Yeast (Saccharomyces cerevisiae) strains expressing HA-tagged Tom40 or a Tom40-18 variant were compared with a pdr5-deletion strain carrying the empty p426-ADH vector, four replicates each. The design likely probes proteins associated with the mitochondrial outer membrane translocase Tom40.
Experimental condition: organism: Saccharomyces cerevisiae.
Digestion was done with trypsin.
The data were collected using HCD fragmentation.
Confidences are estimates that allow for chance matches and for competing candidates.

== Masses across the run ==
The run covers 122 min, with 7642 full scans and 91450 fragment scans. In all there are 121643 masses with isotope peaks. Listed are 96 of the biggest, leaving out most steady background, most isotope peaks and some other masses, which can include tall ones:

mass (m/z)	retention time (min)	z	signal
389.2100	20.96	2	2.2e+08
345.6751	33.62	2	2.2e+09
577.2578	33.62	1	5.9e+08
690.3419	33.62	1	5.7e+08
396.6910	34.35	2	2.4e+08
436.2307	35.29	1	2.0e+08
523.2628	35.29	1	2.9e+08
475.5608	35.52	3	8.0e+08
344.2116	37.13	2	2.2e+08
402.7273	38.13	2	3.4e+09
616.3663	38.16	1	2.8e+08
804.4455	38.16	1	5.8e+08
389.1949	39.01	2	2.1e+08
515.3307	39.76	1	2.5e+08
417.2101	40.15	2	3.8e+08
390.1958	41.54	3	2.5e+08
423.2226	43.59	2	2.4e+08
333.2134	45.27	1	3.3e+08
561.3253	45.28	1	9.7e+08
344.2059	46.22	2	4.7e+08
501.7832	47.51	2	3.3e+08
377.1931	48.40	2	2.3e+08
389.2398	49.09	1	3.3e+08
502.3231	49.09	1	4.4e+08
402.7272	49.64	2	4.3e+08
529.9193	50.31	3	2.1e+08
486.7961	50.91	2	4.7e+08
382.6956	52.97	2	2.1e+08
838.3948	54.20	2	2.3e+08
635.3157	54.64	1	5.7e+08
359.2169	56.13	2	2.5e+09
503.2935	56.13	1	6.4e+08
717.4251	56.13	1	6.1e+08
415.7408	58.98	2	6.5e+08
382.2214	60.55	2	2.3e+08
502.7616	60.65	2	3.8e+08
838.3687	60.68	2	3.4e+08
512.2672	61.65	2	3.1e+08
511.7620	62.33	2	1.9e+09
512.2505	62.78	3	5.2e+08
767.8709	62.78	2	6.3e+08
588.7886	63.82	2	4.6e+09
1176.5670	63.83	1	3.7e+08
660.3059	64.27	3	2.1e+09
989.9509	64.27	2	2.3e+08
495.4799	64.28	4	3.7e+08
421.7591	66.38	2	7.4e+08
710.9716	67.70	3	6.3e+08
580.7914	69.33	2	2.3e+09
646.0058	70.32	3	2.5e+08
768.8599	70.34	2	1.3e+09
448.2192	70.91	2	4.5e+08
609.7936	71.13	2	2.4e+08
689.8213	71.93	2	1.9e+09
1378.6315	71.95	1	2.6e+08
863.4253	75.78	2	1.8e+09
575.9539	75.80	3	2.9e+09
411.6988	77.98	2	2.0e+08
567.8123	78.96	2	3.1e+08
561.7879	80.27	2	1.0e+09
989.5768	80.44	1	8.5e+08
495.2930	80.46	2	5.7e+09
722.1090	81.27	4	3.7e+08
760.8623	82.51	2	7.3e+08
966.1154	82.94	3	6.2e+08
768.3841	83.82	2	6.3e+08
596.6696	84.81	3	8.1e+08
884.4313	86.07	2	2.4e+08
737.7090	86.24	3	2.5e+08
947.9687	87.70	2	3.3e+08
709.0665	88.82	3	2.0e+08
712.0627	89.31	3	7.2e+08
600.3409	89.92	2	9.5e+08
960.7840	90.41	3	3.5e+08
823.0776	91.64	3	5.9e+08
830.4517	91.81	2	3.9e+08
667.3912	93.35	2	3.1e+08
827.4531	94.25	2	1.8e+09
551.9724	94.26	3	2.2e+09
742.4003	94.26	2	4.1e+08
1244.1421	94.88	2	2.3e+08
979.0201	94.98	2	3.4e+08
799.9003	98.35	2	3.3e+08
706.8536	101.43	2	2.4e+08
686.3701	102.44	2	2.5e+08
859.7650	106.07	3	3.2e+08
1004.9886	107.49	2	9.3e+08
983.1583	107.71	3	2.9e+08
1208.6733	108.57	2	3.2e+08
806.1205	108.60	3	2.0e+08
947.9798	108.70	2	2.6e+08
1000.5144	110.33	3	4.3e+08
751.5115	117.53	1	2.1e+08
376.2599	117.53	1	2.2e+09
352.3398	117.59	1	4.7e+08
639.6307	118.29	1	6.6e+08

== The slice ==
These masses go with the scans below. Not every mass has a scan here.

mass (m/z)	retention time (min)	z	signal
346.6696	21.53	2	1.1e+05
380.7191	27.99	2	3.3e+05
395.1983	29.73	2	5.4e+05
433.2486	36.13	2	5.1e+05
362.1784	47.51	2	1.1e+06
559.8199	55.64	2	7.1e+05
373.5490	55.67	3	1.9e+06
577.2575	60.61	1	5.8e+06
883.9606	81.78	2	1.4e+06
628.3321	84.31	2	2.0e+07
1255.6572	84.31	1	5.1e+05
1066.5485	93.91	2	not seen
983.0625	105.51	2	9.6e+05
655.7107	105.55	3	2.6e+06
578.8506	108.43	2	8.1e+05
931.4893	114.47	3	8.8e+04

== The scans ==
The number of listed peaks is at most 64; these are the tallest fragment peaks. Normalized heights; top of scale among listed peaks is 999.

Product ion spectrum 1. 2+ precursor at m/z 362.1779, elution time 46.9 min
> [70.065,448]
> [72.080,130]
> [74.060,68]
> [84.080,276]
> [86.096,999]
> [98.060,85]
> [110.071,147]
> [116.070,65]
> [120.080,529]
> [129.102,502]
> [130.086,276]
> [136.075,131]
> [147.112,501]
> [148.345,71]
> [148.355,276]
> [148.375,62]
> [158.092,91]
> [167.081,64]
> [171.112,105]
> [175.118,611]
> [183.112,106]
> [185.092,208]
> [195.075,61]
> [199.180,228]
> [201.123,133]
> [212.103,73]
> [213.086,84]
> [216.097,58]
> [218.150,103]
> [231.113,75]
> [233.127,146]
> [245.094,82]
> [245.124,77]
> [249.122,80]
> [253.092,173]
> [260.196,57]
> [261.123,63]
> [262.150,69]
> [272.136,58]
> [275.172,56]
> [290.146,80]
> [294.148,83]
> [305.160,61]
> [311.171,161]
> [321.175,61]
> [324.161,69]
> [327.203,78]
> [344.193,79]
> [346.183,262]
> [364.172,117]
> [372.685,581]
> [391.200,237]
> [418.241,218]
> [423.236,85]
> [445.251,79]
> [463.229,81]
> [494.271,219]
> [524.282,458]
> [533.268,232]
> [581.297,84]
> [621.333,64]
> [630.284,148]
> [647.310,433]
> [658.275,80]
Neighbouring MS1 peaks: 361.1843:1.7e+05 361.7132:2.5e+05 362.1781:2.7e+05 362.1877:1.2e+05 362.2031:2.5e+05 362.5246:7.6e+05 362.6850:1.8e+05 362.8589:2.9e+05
Likeliest peptide: not identified

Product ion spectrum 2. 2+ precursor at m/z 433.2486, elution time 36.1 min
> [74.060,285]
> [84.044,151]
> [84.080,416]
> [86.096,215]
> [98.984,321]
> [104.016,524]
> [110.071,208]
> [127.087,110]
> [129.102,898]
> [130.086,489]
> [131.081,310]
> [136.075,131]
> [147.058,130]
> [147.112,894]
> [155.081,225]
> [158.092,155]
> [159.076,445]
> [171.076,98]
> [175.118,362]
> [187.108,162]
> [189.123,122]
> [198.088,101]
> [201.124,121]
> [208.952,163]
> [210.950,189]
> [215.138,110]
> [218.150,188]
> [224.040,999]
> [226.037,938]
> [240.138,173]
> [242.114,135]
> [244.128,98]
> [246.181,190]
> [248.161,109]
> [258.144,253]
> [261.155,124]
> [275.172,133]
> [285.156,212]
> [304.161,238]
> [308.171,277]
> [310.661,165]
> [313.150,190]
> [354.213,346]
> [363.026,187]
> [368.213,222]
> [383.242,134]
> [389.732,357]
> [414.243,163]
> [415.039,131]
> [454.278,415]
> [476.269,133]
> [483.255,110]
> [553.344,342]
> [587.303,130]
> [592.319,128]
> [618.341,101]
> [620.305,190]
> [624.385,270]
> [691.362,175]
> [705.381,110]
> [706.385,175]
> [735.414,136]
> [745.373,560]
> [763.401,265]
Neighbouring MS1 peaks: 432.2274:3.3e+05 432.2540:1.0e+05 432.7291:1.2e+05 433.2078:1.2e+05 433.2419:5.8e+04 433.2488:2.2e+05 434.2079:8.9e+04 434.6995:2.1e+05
Likeliest peptide: SAT[Dehydrated]AVAHVK
Posterior probability: 0.90
Close rivals: -
Peaks accounted for:
> [74.060,285] (n/a)
> [84.044,151] (n/a)
> [84.080,416] (immonium K-NH3)
> [86.096,215] (n/a)
> [98.984,321] (n/a)
> [104.016,524] (n/a)
> [110.071,208] (immonium H)
> [127.087,110] (n/a)
> [129.102,898] (y1-H2O)
> [130.086,489] (y1-NH3)
> [131.081,310] (a2)
> [136.075,131] (n/a)
> [147.058,130] (n/a)
> [147.112,894] (y1)
> [155.081,225] (n/a)
> [158.092,155] (n/a)
> [159.076,445] (b2)
> [171.076,98] (n/a)
> [175.118,362] (n/a)
> [187.108,162] (n/a)
> [189.123,122] (n/a)
> [198.088,101] (n/a)
> [201.124,121] (n/a)
> [208.952,163] (n/a)
> [210.950,189] (n/a)
> [215.138,110] (n/a)
> [218.150,188] (n/a)
> [224.040,999] (n/a)
> [226.037,938] (n/a)
> [240.138,173] (n/a)
> [242.114,135] (b3)
> [244.128,98] (n/a)
> [246.181,190] (y2)
> [248.161,109] (n/a)
> [258.144,253] (n/a)
> [261.155,124] (n/a)
> [275.172,133] (n/a)
> [285.156,212] (a4)
> [304.161,238] (n/a)
> [308.171,277] (int VAH)
> [310.661,165] (b7++)
> [313.150,190] (b4)
> [354.213,346] (y7++)
> [363.026,187] (n/a)
> [368.213,222] (n/a)
> [383.242,134] (y3)
> [389.732,357] (y8++)
> [414.243,163] (n/a)
> [415.039,131] (n/a)
> [454.278,415] (y4)
> [476.269,133] (n/a)
> [483.255,110] (b6)
> [553.344,342] (y5)
> [587.303,130] (n/a)
> [592.319,128] (n/a)
> [618.341,101] (n/a)
> [620.305,190] (n/a)
> [624.385,270] (y6)
> [691.362,175] (n/a)
> [705.381,110] (n/a)
> [706.385,175] (n/a)
> [735.414,136] (n/a)
> [745.373,560] (n/a)
> [763.401,265] (n/a)

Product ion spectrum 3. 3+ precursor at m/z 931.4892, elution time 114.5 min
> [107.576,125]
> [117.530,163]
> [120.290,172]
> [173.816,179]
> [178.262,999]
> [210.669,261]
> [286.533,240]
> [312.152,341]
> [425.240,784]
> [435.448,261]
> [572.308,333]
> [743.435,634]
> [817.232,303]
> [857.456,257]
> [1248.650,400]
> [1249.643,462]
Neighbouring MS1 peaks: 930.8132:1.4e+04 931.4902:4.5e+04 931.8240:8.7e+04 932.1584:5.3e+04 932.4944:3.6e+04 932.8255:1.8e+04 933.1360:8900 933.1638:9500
Likeliest peptide: [Gln->pyro-Glu]-QTVLFFQNTLQQIATSVM[Oxidation]PVTADLK
Posterior probability: 0.60
Close rivals: -
Peaks accounted for:
> [107.576,125] (n/a)
> [117.530,163] (n/a)
> [120.290,172] (n/a)
> [173.816,179] (n/a)
> [178.262,999] (n/a)
> [210.669,261] (n/a)
> [286.533,240] (n/a)
> [312.152,341] (b3)
> [425.240,784] (b4)
> [435.448,261] (n/a)
> [572.308,333] (b5)
> [743.435,634] (y7)
> [817.232,303] (n/a)
> [857.456,257] (y16-NH3++)
> [1248.650,400] (y12)
> [1249.643,462] (y12 isotope)

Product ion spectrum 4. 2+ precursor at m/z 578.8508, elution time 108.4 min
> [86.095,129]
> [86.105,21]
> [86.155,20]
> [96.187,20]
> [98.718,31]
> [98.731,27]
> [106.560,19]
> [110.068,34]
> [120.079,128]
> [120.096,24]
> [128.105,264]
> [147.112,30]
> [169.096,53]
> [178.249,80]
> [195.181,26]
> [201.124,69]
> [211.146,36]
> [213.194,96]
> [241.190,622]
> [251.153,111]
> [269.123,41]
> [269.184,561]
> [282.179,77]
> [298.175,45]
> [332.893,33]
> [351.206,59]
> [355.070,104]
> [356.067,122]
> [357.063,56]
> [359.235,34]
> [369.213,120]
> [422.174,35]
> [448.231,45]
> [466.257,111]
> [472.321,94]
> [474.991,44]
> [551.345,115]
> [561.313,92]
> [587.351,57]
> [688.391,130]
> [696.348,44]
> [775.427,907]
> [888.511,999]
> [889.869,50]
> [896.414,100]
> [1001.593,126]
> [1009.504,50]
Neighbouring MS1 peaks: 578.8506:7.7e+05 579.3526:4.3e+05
Likeliest peptide: [Acetyl]-LLSNKLALDK
Posterior probability: 0.75
Close rivals: -
Peaks accounted for:
> [86.095,129] (immonium L/I)
> [86.105,21] (n/a)
> [86.155,20] (n/a)
> [96.187,20] (n/a)
> [98.718,31] (n/a)
> [98.731,27] (n/a)
> [106.560,19] (n/a)
> [110.068,34] (n/a)
> [120.079,128] (n/a)
> [120.096,24] (n/a)
> [128.105,264] (a1)
> [147.112,30] (y1)
> [169.096,53] (n/a)
> [178.249,80] (n/a)
> [195.181,26] (n/a)
> [201.124,69] (int LS)
> [211.146,36] (n/a)
> [213.194,96] (n/a)
> [241.190,622] (a2)
> [251.153,111] (n/a)
> [269.123,41] (n/a)
> [269.184,561] (b2)
> [282.179,77] (n/a)
> [298.175,45] (n/a)
> [332.893,33] (n/a)
> [351.206,59] (n/a)
> [355.070,104] (n/a)
> [356.067,122] (n/a)
> [357.063,56] (n/a)
> [359.235,34] (n/a)
> [369.213,120] (n/a)
> [422.174,35] (n/a)
> [448.231,45] (n/a)
> [466.257,111] (n/a)
> [472.321,94] (n/a)
> [474.991,44] (n/a)
> [551.345,115] (n/a)
> [561.313,92] (n/a)
> [587.351,57] (n/a)
> [688.391,130] (n/a)
> [696.348,44] (n/a)
> [775.427,907] (n/a)
> [888.511,999] (y8)
> [889.869,50] (n/a)
> [896.414,100] (n/a)
> [1001.593,126] (y9)
> [1009.504,50] (n/a)

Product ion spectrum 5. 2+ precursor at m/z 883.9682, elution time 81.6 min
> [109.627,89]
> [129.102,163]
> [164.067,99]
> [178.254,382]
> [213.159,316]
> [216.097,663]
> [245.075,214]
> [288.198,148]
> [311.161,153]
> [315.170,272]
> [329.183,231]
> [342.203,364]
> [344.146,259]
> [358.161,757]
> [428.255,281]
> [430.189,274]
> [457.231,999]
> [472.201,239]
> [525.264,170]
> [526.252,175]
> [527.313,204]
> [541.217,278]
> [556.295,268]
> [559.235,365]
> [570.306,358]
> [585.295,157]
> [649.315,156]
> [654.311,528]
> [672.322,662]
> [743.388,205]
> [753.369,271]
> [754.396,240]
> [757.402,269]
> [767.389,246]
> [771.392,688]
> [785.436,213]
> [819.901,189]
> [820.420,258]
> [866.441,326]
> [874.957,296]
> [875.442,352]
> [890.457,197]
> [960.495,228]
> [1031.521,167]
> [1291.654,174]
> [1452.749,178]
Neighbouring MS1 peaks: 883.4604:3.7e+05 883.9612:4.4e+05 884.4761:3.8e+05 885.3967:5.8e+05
Likeliest peptide: no confident match

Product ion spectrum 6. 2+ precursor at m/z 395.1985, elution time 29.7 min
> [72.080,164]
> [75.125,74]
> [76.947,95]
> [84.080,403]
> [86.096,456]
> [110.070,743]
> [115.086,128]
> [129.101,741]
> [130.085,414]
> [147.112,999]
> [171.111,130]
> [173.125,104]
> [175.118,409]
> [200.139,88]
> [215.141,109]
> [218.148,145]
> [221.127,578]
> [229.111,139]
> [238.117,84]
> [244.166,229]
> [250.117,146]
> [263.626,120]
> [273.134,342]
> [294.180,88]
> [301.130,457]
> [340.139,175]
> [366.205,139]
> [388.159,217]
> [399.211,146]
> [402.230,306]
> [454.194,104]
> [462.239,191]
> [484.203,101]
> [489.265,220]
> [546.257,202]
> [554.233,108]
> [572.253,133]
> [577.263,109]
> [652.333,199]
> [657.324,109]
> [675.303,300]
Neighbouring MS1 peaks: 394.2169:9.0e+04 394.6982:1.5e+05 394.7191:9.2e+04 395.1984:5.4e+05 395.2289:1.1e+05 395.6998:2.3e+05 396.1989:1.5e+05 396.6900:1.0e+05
Likeliest peptide: HYSPSAK
Posterior probability: 0.99
Close rivals: -
Peaks accounted for:
> [72.080,164] (n/a)
> [75.125,74] (n/a)
> [76.947,95] (n/a)
> [84.080,403] (immonium K-NH3)
> [86.096,456] (n/a)
> [110.070,743] (immonium H)
> [115.086,128] (n/a)
> [129.101,741] (y1-H2O)
> [130.085,414] (y1-NH3)
> [147.112,999] (y1)
> [171.111,130] (n/a)
> [173.125,104] (n/a)
> [175.118,409] (n/a)
> [200.139,88] (y2-H2O)
> [215.141,109] (n/a)
> [218.148,145] (y2)
> [221.127,578] (n/a)
> [229.111,139] (n/a)
> [238.117,84] (n/a)
> [244.166,229] (n/a)
> [250.117,146] (n/a)
> [263.626,120] (n/a)
> [273.134,342] (a2)
> [294.180,88] (n/a)
> [301.130,457] (b2)
> [340.139,175] (n/a)
> [366.205,139] (n/a)
> [388.159,217] (b3)
> [399.211,146] (n/a)
> [402.230,306] (y4)
> [454.194,104] (n/a)
> [462.239,191] (n/a)
> [484.203,101] (n/a)
> [489.265,220] (y5)
> [546.257,202] (n/a)
> [554.233,108] (b5-H2O)
> [572.253,133] (b5)
> [577.263,109] (n/a)
> [652.333,199] (y6)
> [657.324,109] (n/a)
> [675.303,300] (n/a)

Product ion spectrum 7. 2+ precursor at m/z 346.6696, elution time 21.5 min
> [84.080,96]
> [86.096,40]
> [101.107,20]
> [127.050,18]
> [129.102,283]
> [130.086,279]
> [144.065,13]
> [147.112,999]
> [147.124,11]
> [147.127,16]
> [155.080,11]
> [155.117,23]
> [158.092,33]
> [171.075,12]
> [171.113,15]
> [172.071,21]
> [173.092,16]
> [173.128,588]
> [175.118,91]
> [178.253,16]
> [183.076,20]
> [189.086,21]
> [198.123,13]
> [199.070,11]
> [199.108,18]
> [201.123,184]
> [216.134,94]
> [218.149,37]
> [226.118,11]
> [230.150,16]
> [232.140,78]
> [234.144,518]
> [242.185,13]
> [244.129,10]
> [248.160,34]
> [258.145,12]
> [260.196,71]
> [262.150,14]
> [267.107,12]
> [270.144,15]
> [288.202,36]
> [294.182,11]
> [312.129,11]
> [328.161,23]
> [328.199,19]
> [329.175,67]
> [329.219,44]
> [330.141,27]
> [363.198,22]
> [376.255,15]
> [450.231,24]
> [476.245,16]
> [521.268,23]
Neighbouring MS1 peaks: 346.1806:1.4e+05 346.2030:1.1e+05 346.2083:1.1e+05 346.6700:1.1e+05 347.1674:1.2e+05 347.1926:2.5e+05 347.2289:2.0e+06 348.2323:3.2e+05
Likeliest peptide: GNASTSR
Posterior probability: 0.90
Close rivals: -
Peaks accounted for:
> [84.080,96] (n/a)
> [86.096,40] (n/a)
> [101.107,20] (n/a)
> [127.050,18] (n/a)
> [129.102,283] (n/a)
> [130.086,279] (n/a)
> [144.065,13] (n/a)
> [147.112,999] (n/a)
> [147.124,11] (n/a)
> [147.127,16] (n/a)
> [155.080,11] (n/a)
> [155.117,23] (n/a)
> [158.092,33] (y1-NH3)
> [171.075,12] (n/a)
> [171.113,15] (n/a)
> [172.071,21] (b2)
> [173.092,16] (n/a)
> [173.128,588] (n/a)
> [175.118,91] (y1)
> [178.253,16] (n/a)
> [183.076,20] (n/a)
> [189.086,21] (n/a)
> [198.123,13] (n/a)
> [199.070,11] (n/a)
> [199.108,18] (n/a)
> [201.123,184] (n/a)
> [216.134,94] (n/a)
> [218.149,37] (n/a)
> [226.118,11] (n/a)
> [230.150,16] (n/a)
> [232.140,78] (n/a)
> [234.144,518] (n/a)
> [242.185,13] (n/a)
> [244.129,10] (n/a)
> [248.160,34] (n/a)
> [258.145,12] (n/a)
> [260.196,71] (n/a)
> [262.150,14] (y2)
> [267.107,12] (n/a)
> [270.144,15] (n/a)
> [288.202,36] (n/a)
> [294.182,11] (n/a)
> [312.129,11] (b4-H2O)
> [328.161,23] (n/a)
> [328.199,19] (n/a)
> [329.175,67] (n/a)
> [329.219,44] (n/a)
> [330.141,27] (b4)
> [363.198,22] (y3)
> [376.255,15] (n/a)
> [450.231,24] (y4)
> [476.245,16] (n/a)
> [521.268,23] (y5)

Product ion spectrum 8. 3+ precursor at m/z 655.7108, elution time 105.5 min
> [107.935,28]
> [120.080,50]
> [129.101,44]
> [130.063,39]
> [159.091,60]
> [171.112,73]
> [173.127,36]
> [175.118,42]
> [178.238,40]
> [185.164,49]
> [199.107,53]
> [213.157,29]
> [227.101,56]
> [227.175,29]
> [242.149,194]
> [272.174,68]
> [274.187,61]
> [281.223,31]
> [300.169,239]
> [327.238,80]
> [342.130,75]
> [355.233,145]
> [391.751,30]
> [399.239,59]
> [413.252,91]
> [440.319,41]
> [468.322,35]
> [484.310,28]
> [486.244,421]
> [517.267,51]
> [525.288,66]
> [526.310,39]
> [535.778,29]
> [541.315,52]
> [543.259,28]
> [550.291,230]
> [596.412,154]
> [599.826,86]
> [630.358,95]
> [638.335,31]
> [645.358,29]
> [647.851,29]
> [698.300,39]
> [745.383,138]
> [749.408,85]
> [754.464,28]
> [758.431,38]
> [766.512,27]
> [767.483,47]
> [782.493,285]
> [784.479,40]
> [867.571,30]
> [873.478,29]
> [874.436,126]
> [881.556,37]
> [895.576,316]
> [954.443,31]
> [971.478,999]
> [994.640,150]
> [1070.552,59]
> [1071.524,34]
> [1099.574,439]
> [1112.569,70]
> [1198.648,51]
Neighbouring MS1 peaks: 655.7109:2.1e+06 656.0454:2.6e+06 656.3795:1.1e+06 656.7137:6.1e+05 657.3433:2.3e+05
Likeliest peptide: KLGALIWLVPEDINEVR
Posterior probability: 0.99
Close rivals: -
Peaks accounted for:
> [107.935,28] (n/a)
> [120.080,50] (n/a)
> [129.101,44] (n/a)
> [130.063,39] (n/a)
> [159.091,60] (immonium W)
> [171.112,73] (int LG)
> [173.127,36] (n/a)
> [175.118,42] (y1)
> [178.238,40] (n/a)
> [185.164,49] (n/a)
> [199.107,53] (int PE-CO)
> [213.157,29] (n/a)
> [227.101,56] (int PE)
> [227.175,29] (int LI)
> [242.149,194] (int LGA)
> [272.174,68] (int IW-CO)
> [274.187,61] (y2)
> [281.223,31] (n/a)
> [300.169,239] (int IW)
> [327.238,80] (n/a)
> [342.130,75] (int PED)
> [355.233,145] (int LGAL)
> [391.751,30] (b7++)
> [399.239,59] (int WLV)
> [413.252,91] (int LIW)
> [440.319,41] (n/a)
> [468.322,35] (n/a)
> [484.310,28] (n/a)
> [486.244,421] (y8++)
> [517.267,51] (y4)
> [525.288,66] (n/a)
> [526.310,39] (n/a)
> [535.778,29] (y9++)
> [541.315,52] (n/a)
> [543.259,28] (n/a)
> [550.291,230] (n/a)
> [596.412,154] (b6)
> [599.826,86] (n/a)
> [630.358,95] (y5)
> [638.335,31] (n/a)
> [645.358,29] (n/a)
> [647.851,29] (n/a)
> [698.300,39] (int PEDINE)
> [745.383,138] (y6)
> [749.408,85] (n/a)
> [754.464,28] (n/a)
> [758.431,38] (n/a)
> [766.512,27] (n/a)
> [767.483,47] (n/a)
> [782.493,285] (b7)
> [784.479,40] (n/a)
> [867.571,30] (n/a)
> [873.478,29] (n/a)
> [874.436,126] (y7)
> [881.556,37] (n/a)
> [895.576,316] (b8)
> [954.443,31] (y8-NH3)
> [971.478,999] (y8)
> [994.640,150] (b9)
> [1070.552,59] (y9)
> [1071.524,34] (n/a)
> [1099.574,439] (n/a)
> [1112.569,70] (n/a)
> [1198.648,51] (n/a)

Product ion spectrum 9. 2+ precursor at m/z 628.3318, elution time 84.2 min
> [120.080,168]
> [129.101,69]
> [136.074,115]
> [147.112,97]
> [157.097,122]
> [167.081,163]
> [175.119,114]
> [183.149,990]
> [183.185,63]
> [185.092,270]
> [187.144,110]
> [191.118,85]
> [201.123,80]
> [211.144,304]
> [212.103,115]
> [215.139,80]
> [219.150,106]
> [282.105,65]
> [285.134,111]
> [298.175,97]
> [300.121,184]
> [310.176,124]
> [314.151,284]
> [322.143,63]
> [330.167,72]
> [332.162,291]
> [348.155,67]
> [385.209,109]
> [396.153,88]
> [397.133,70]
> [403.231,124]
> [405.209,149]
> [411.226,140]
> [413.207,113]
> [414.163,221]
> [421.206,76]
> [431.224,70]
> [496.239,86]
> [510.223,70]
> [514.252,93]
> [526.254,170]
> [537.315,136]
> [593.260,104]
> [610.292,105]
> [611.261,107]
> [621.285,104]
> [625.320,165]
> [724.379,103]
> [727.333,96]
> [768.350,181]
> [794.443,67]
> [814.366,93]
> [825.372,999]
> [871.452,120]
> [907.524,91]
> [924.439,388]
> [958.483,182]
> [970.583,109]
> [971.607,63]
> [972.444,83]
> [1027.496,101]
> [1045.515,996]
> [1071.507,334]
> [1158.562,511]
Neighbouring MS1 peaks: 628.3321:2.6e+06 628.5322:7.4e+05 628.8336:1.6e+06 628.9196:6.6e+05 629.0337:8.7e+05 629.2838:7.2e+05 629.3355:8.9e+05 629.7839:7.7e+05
Likeliest peptide: PISSFVVDTYK
Posterior probability: 0.99
Close rivals: -
Peaks accounted for:
> [120.080,168] (immonium F)
> [129.101,69] (y1-H2O)
> [136.074,115] (immonium Y)
> [147.112,97] (y1)
> [157.097,122] (n/a)
> [167.081,163] (n/a)
> [175.119,114] (n/a)
> [183.149,990] (a2)
> [183.185,63] (n/a)
> [185.092,270] (n/a)
> [187.144,110] (n/a)
> [191.118,85] (n/a)
> [201.123,80] (n/a)
> [211.144,304] (b2)
> [212.103,115] (n/a)
> [215.139,80] (n/a)
> [219.150,106] (n/a)
> [282.105,65] (n/a)
> [285.134,111] (n/a)
> [298.175,97] (b3)
> [300.121,184] (n/a)
> [310.176,124] (y2)
> [314.151,284] (n/a)
> [322.143,63] (n/a)
> [330.167,72] (n/a)
> [332.162,291] (n/a)
> [348.155,67] (n/a)
> [385.209,109] (b4)
> [396.153,88] (n/a)
> [397.133,70] (n/a)
> [403.231,124] (n/a)
> [405.209,149] (n/a)
> [411.226,140] (y3)
> [413.207,113] (n/a)
> [414.163,221] (n/a)
> [421.206,76] (int SSFV)
> [431.224,70] (n/a)
> [496.239,86] (n/a)
> [510.223,70] (n/a)
> [514.252,93] (y9-H2O++)
> [526.254,170] (y4)
> [537.315,136] (n/a)
> [593.260,104] (n/a)
> [610.292,105] (n/a)
> [611.261,107] (n/a)
> [621.285,104] (n/a)
> [625.320,165] (y5)
> [724.379,103] (y6)
> [727.333,96] (n/a)
> [768.350,181] (n/a)
> [794.443,67] (n/a)
> [814.366,93] (n/a)
> [825.372,999] (n/a)
> [871.452,120] (y7)
> [907.524,91] (n/a)
> [924.439,388] (n/a)
> [958.483,182] (y8)
> [970.583,109] (n/a)
> [971.607,63] (n/a)
> [972.444,83] (n/a)
> [1027.496,101] (y9-H2O)
> [1045.515,996] (y9)
> [1071.507,334] (n/a)
> [1158.562,511] (n/a)

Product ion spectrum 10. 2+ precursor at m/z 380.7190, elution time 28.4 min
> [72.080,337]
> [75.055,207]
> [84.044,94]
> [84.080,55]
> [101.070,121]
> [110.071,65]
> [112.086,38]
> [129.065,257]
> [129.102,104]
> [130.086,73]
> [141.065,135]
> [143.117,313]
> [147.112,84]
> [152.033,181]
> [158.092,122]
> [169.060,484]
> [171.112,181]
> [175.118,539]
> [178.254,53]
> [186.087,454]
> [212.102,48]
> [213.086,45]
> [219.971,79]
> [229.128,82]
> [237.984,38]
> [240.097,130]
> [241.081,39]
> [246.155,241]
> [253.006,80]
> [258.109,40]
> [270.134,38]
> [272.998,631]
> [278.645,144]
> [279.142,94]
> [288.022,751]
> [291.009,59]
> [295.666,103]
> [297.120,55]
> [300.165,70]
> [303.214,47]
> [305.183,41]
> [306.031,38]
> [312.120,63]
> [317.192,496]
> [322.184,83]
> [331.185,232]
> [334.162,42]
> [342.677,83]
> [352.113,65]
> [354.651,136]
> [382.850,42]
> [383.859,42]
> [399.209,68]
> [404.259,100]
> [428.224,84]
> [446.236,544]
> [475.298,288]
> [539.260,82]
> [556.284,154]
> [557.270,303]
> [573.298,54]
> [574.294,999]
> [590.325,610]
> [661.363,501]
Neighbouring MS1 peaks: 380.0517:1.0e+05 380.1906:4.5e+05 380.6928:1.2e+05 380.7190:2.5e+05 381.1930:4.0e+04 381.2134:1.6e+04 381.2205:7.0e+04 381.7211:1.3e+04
Likeliest peptide: VADATKR
Posterior probability: 0.99
Close rivals: -
Peaks accounted for:
> [72.080,337] (immonium V)
> [75.055,207] (n/a)
> [84.044,94] (n/a)
> [84.080,55] (immonium K-NH3)
> [101.070,121] (n/a)
> [110.071,65] (n/a)
> [112.086,38] (immonium R-NH3)
> [129.065,257] (n/a)
> [129.102,104] (n/a)
> [130.086,73] (n/a)
> [141.065,135] (n/a)
> [143.117,313] (a2)
> [147.112,84] (n/a)
> [152.033,181] (n/a)
> [158.092,122] (y1-NH3)
> [169.060,484] (n/a)
> [171.112,181] (b2)
> [175.118,539] (y1)
> [178.254,53] (n/a)
> [186.087,454] (n/a)
> [212.102,48] (n/a)
> [213.086,45] (n/a)
> [219.971,79] (n/a)
> [229.128,82] (n/a)
> [237.984,38] (n/a)
> [240.097,130] (n/a)
> [241.081,39] (n/a)
> [246.155,241] (n/a)
> [253.006,80] (n/a)
> [258.109,40] (int ADA)
> [270.134,38] (n/a)
> [272.998,631] (n/a)
> [278.645,144] (n/a)
> [279.142,94] (n/a)
> [288.022,751] (n/a)
> [291.009,59] (n/a)
> [295.666,103] (y5++)
> [297.120,55] (n/a)
> [300.165,70] (n/a)
> [303.214,47] (y2)
> [305.183,41] (n/a)
> [306.031,38] (n/a)
> [312.120,63] (n/a)
> [317.192,496] (n/a)
> [322.184,83] (n/a)
> [331.185,232] (y6++)
> [334.162,42] (n/a)
> [342.677,83] (n/a)
> [352.113,65] (n/a)
> [354.651,136] (n/a)
> [382.850,42] (n/a)
> [383.859,42] (n/a)
> [399.209,68] (n/a)
> [404.259,100] (y3)
> [428.224,84] (n/a)
> [446.236,544] (n/a)
> [475.298,288] (y4)
> [539.260,82] (n/a)
> [556.284,154] (n/a)
> [557.270,303] (n/a)
> [573.298,54] (y5-NH3)
> [574.294,999] (n/a)
> [590.325,610] (y5)
> [661.363,501] (y6)

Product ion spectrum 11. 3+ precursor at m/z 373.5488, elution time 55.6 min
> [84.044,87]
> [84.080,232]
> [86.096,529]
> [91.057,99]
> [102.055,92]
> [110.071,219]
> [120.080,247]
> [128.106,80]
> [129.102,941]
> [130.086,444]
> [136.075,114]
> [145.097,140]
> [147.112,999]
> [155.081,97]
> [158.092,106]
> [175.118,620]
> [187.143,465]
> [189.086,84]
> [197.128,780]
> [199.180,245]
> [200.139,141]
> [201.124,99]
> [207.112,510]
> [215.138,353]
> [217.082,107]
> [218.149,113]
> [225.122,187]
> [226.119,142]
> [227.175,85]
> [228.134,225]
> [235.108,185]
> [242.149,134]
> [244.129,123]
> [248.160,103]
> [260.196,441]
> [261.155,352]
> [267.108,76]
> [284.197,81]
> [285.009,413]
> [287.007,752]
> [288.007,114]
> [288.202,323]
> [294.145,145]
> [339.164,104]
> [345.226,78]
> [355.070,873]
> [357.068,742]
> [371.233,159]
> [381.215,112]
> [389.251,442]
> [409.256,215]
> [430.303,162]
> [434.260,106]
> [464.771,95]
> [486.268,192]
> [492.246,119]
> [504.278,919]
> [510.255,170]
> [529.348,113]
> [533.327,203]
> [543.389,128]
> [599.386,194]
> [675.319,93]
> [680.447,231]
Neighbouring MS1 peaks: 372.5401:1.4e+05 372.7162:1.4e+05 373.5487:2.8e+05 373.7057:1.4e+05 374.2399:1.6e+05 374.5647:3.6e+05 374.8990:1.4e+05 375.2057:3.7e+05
Likeliest peptide: ATEHHLGLLK
Posterior probability: 0.99
Close rivals: -
Peaks accounted for:
> [84.044,87] (immonium E-H2O)
> [84.080,232] (immonium K-NH3)
> [86.096,529] (immonium L/I)
> [91.057,99] (n/a)
> [102.055,92] (immonium E)
> [110.071,219] (immonium H)
> [120.080,247] (n/a)
> [128.106,80] (n/a)
> [129.102,941] (y1-H2O)
> [130.086,444] (y1-NH3)
> [136.075,114] (n/a)
> [145.097,140] (a2)
> [147.112,999] (y1)
> [155.081,97] (b2-H2O)
> [158.092,106] (n/a)
> [175.118,620] (n/a)
> [187.143,465] (y3++)
> [189.086,84] (n/a)
> [197.128,780] (n/a)
> [199.180,245] (n/a)
> [200.139,141] (n/a)
> [201.124,99] (n/a)
> [207.112,510] (n/a)
> [215.138,353] (n/a)
> [217.082,107] (n/a)
> [218.149,113] (n/a)
> [225.122,187] (n/a)
> [226.119,142] (n/a)
> [227.175,85] (n/a)
> [228.134,225] (n/a)
> [235.108,185] (n/a)
> [242.149,134] (n/a)
> [244.129,123] (n/a)
> [248.160,103] (n/a)
> [260.196,441] (y2)
> [261.155,352] (n/a)
> [267.108,76] (n/a)
> [284.197,81] (int LGL)
> [285.009,413] (n/a)
> [287.007,752] (n/a)
> [288.007,114] (n/a)
> [288.202,323] (n/a)
> [294.145,145] (n/a)
> [339.164,104] (n/a)
> [345.226,78] (n/a)
> [355.070,873] (n/a)
> [357.068,742] (n/a)
> [371.233,159] (n/a)
> [381.215,112] (n/a)
> [389.251,442] (n/a)
> [409.256,215] (y7++)
> [430.303,162] (y4)
> [434.260,106] (n/a)
> [464.771,95] (y8-H2O++)
> [486.268,192] (n/a)
> [492.246,119] (n/a)
> [504.278,919] (n/a)
> [510.255,170] (n/a)
> [529.348,113] (n/a)
> [533.327,203] (n/a)
> [543.389,128] (y5)
> [599.386,194] (n/a)
> [675.319,93] (n/a)
> [680.447,231] (y6)

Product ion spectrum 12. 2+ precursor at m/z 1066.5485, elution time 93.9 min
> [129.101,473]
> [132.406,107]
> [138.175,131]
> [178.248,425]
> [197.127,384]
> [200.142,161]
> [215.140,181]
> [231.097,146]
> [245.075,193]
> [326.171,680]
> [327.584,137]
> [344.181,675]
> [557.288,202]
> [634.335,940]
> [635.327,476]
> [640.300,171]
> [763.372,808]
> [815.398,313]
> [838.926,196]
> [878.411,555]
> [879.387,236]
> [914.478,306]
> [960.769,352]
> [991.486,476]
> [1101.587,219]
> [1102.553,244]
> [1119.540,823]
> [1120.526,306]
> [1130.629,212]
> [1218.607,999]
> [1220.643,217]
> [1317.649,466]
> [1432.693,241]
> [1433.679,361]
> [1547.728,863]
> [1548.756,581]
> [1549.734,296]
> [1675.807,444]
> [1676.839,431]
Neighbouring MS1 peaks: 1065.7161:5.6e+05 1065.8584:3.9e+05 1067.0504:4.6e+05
Likeliest peptide: LTEIKDDVVQLDEPQFSR
Posterior probability: 0.99
Close rivals: -
Peaks accounted for:
> [129.101,473] (n/a)
> [132.406,107] (n/a)
> [138.175,131] (n/a)
> [178.248,425] (n/a)
> [197.127,384] (b2-H2O)
> [200.142,161] (n/a)
> [215.140,181] (b2)
> [231.097,146] (int TE)
> [245.075,193] (int DE)
> [326.171,680] (b3-H2O)
> [327.584,137] (n/a)
> [344.181,675] (b3)
> [557.288,202] (n/a)
> [634.335,940] (y5)
> [635.327,476] (n/a)
> [640.300,171] (n/a)
> [763.372,808] (y6)
> [815.398,313] (n/a)
> [838.926,196] (n/a)
> [878.411,555] (y7)
> [879.387,236] (n/a)
> [914.478,306] (b8)
> [960.769,352] (n/a)
> [991.486,476] (y8)
> [1101.587,219] (n/a)
> [1102.553,244] (n/a)
> [1119.540,823] (y9)
> [1120.526,306] (n/a)
> [1130.629,212] (n/a)
> [1218.607,999] (y10)
> [1220.643,217] (n/a)
> [1317.649,466] (n/a)
> [1432.693,241] (y12)
> [1433.679,361] (n/a)
> [1547.728,863] (y13)
> [1548.756,581] (n/a)
> [1549.734,296] (n/a)
> [1675.807,444] (y14)
> [1676.839,431] (n/a)

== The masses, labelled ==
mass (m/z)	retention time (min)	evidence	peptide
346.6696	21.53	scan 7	GNASTSR
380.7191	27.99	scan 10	VADATKR
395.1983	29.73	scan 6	HYSPSAK
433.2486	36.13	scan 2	SAT[Dehydrated]AVAHVK
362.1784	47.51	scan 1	not assigned
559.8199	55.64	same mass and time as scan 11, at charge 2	ATEHHLGLLK
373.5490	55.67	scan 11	ATEHHLGLLK
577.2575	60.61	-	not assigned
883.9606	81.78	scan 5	not assigned
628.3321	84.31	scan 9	PISSFVVDTYK
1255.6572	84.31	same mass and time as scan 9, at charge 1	PISSFVVDTYK
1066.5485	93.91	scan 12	LTEIKDDVVQLDEPQFSR
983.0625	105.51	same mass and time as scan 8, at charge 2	KLGALIWLVPEDINEVR
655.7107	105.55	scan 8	KLGALIWLVPEDINEVR
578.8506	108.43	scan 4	[Acetyl]-LLSNKLALDK (uncertain)
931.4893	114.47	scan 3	[Gln->pyro-Glu]-QTVLFFQNTLQQIATSVM[Oxidation]PVTADLK (uncertain)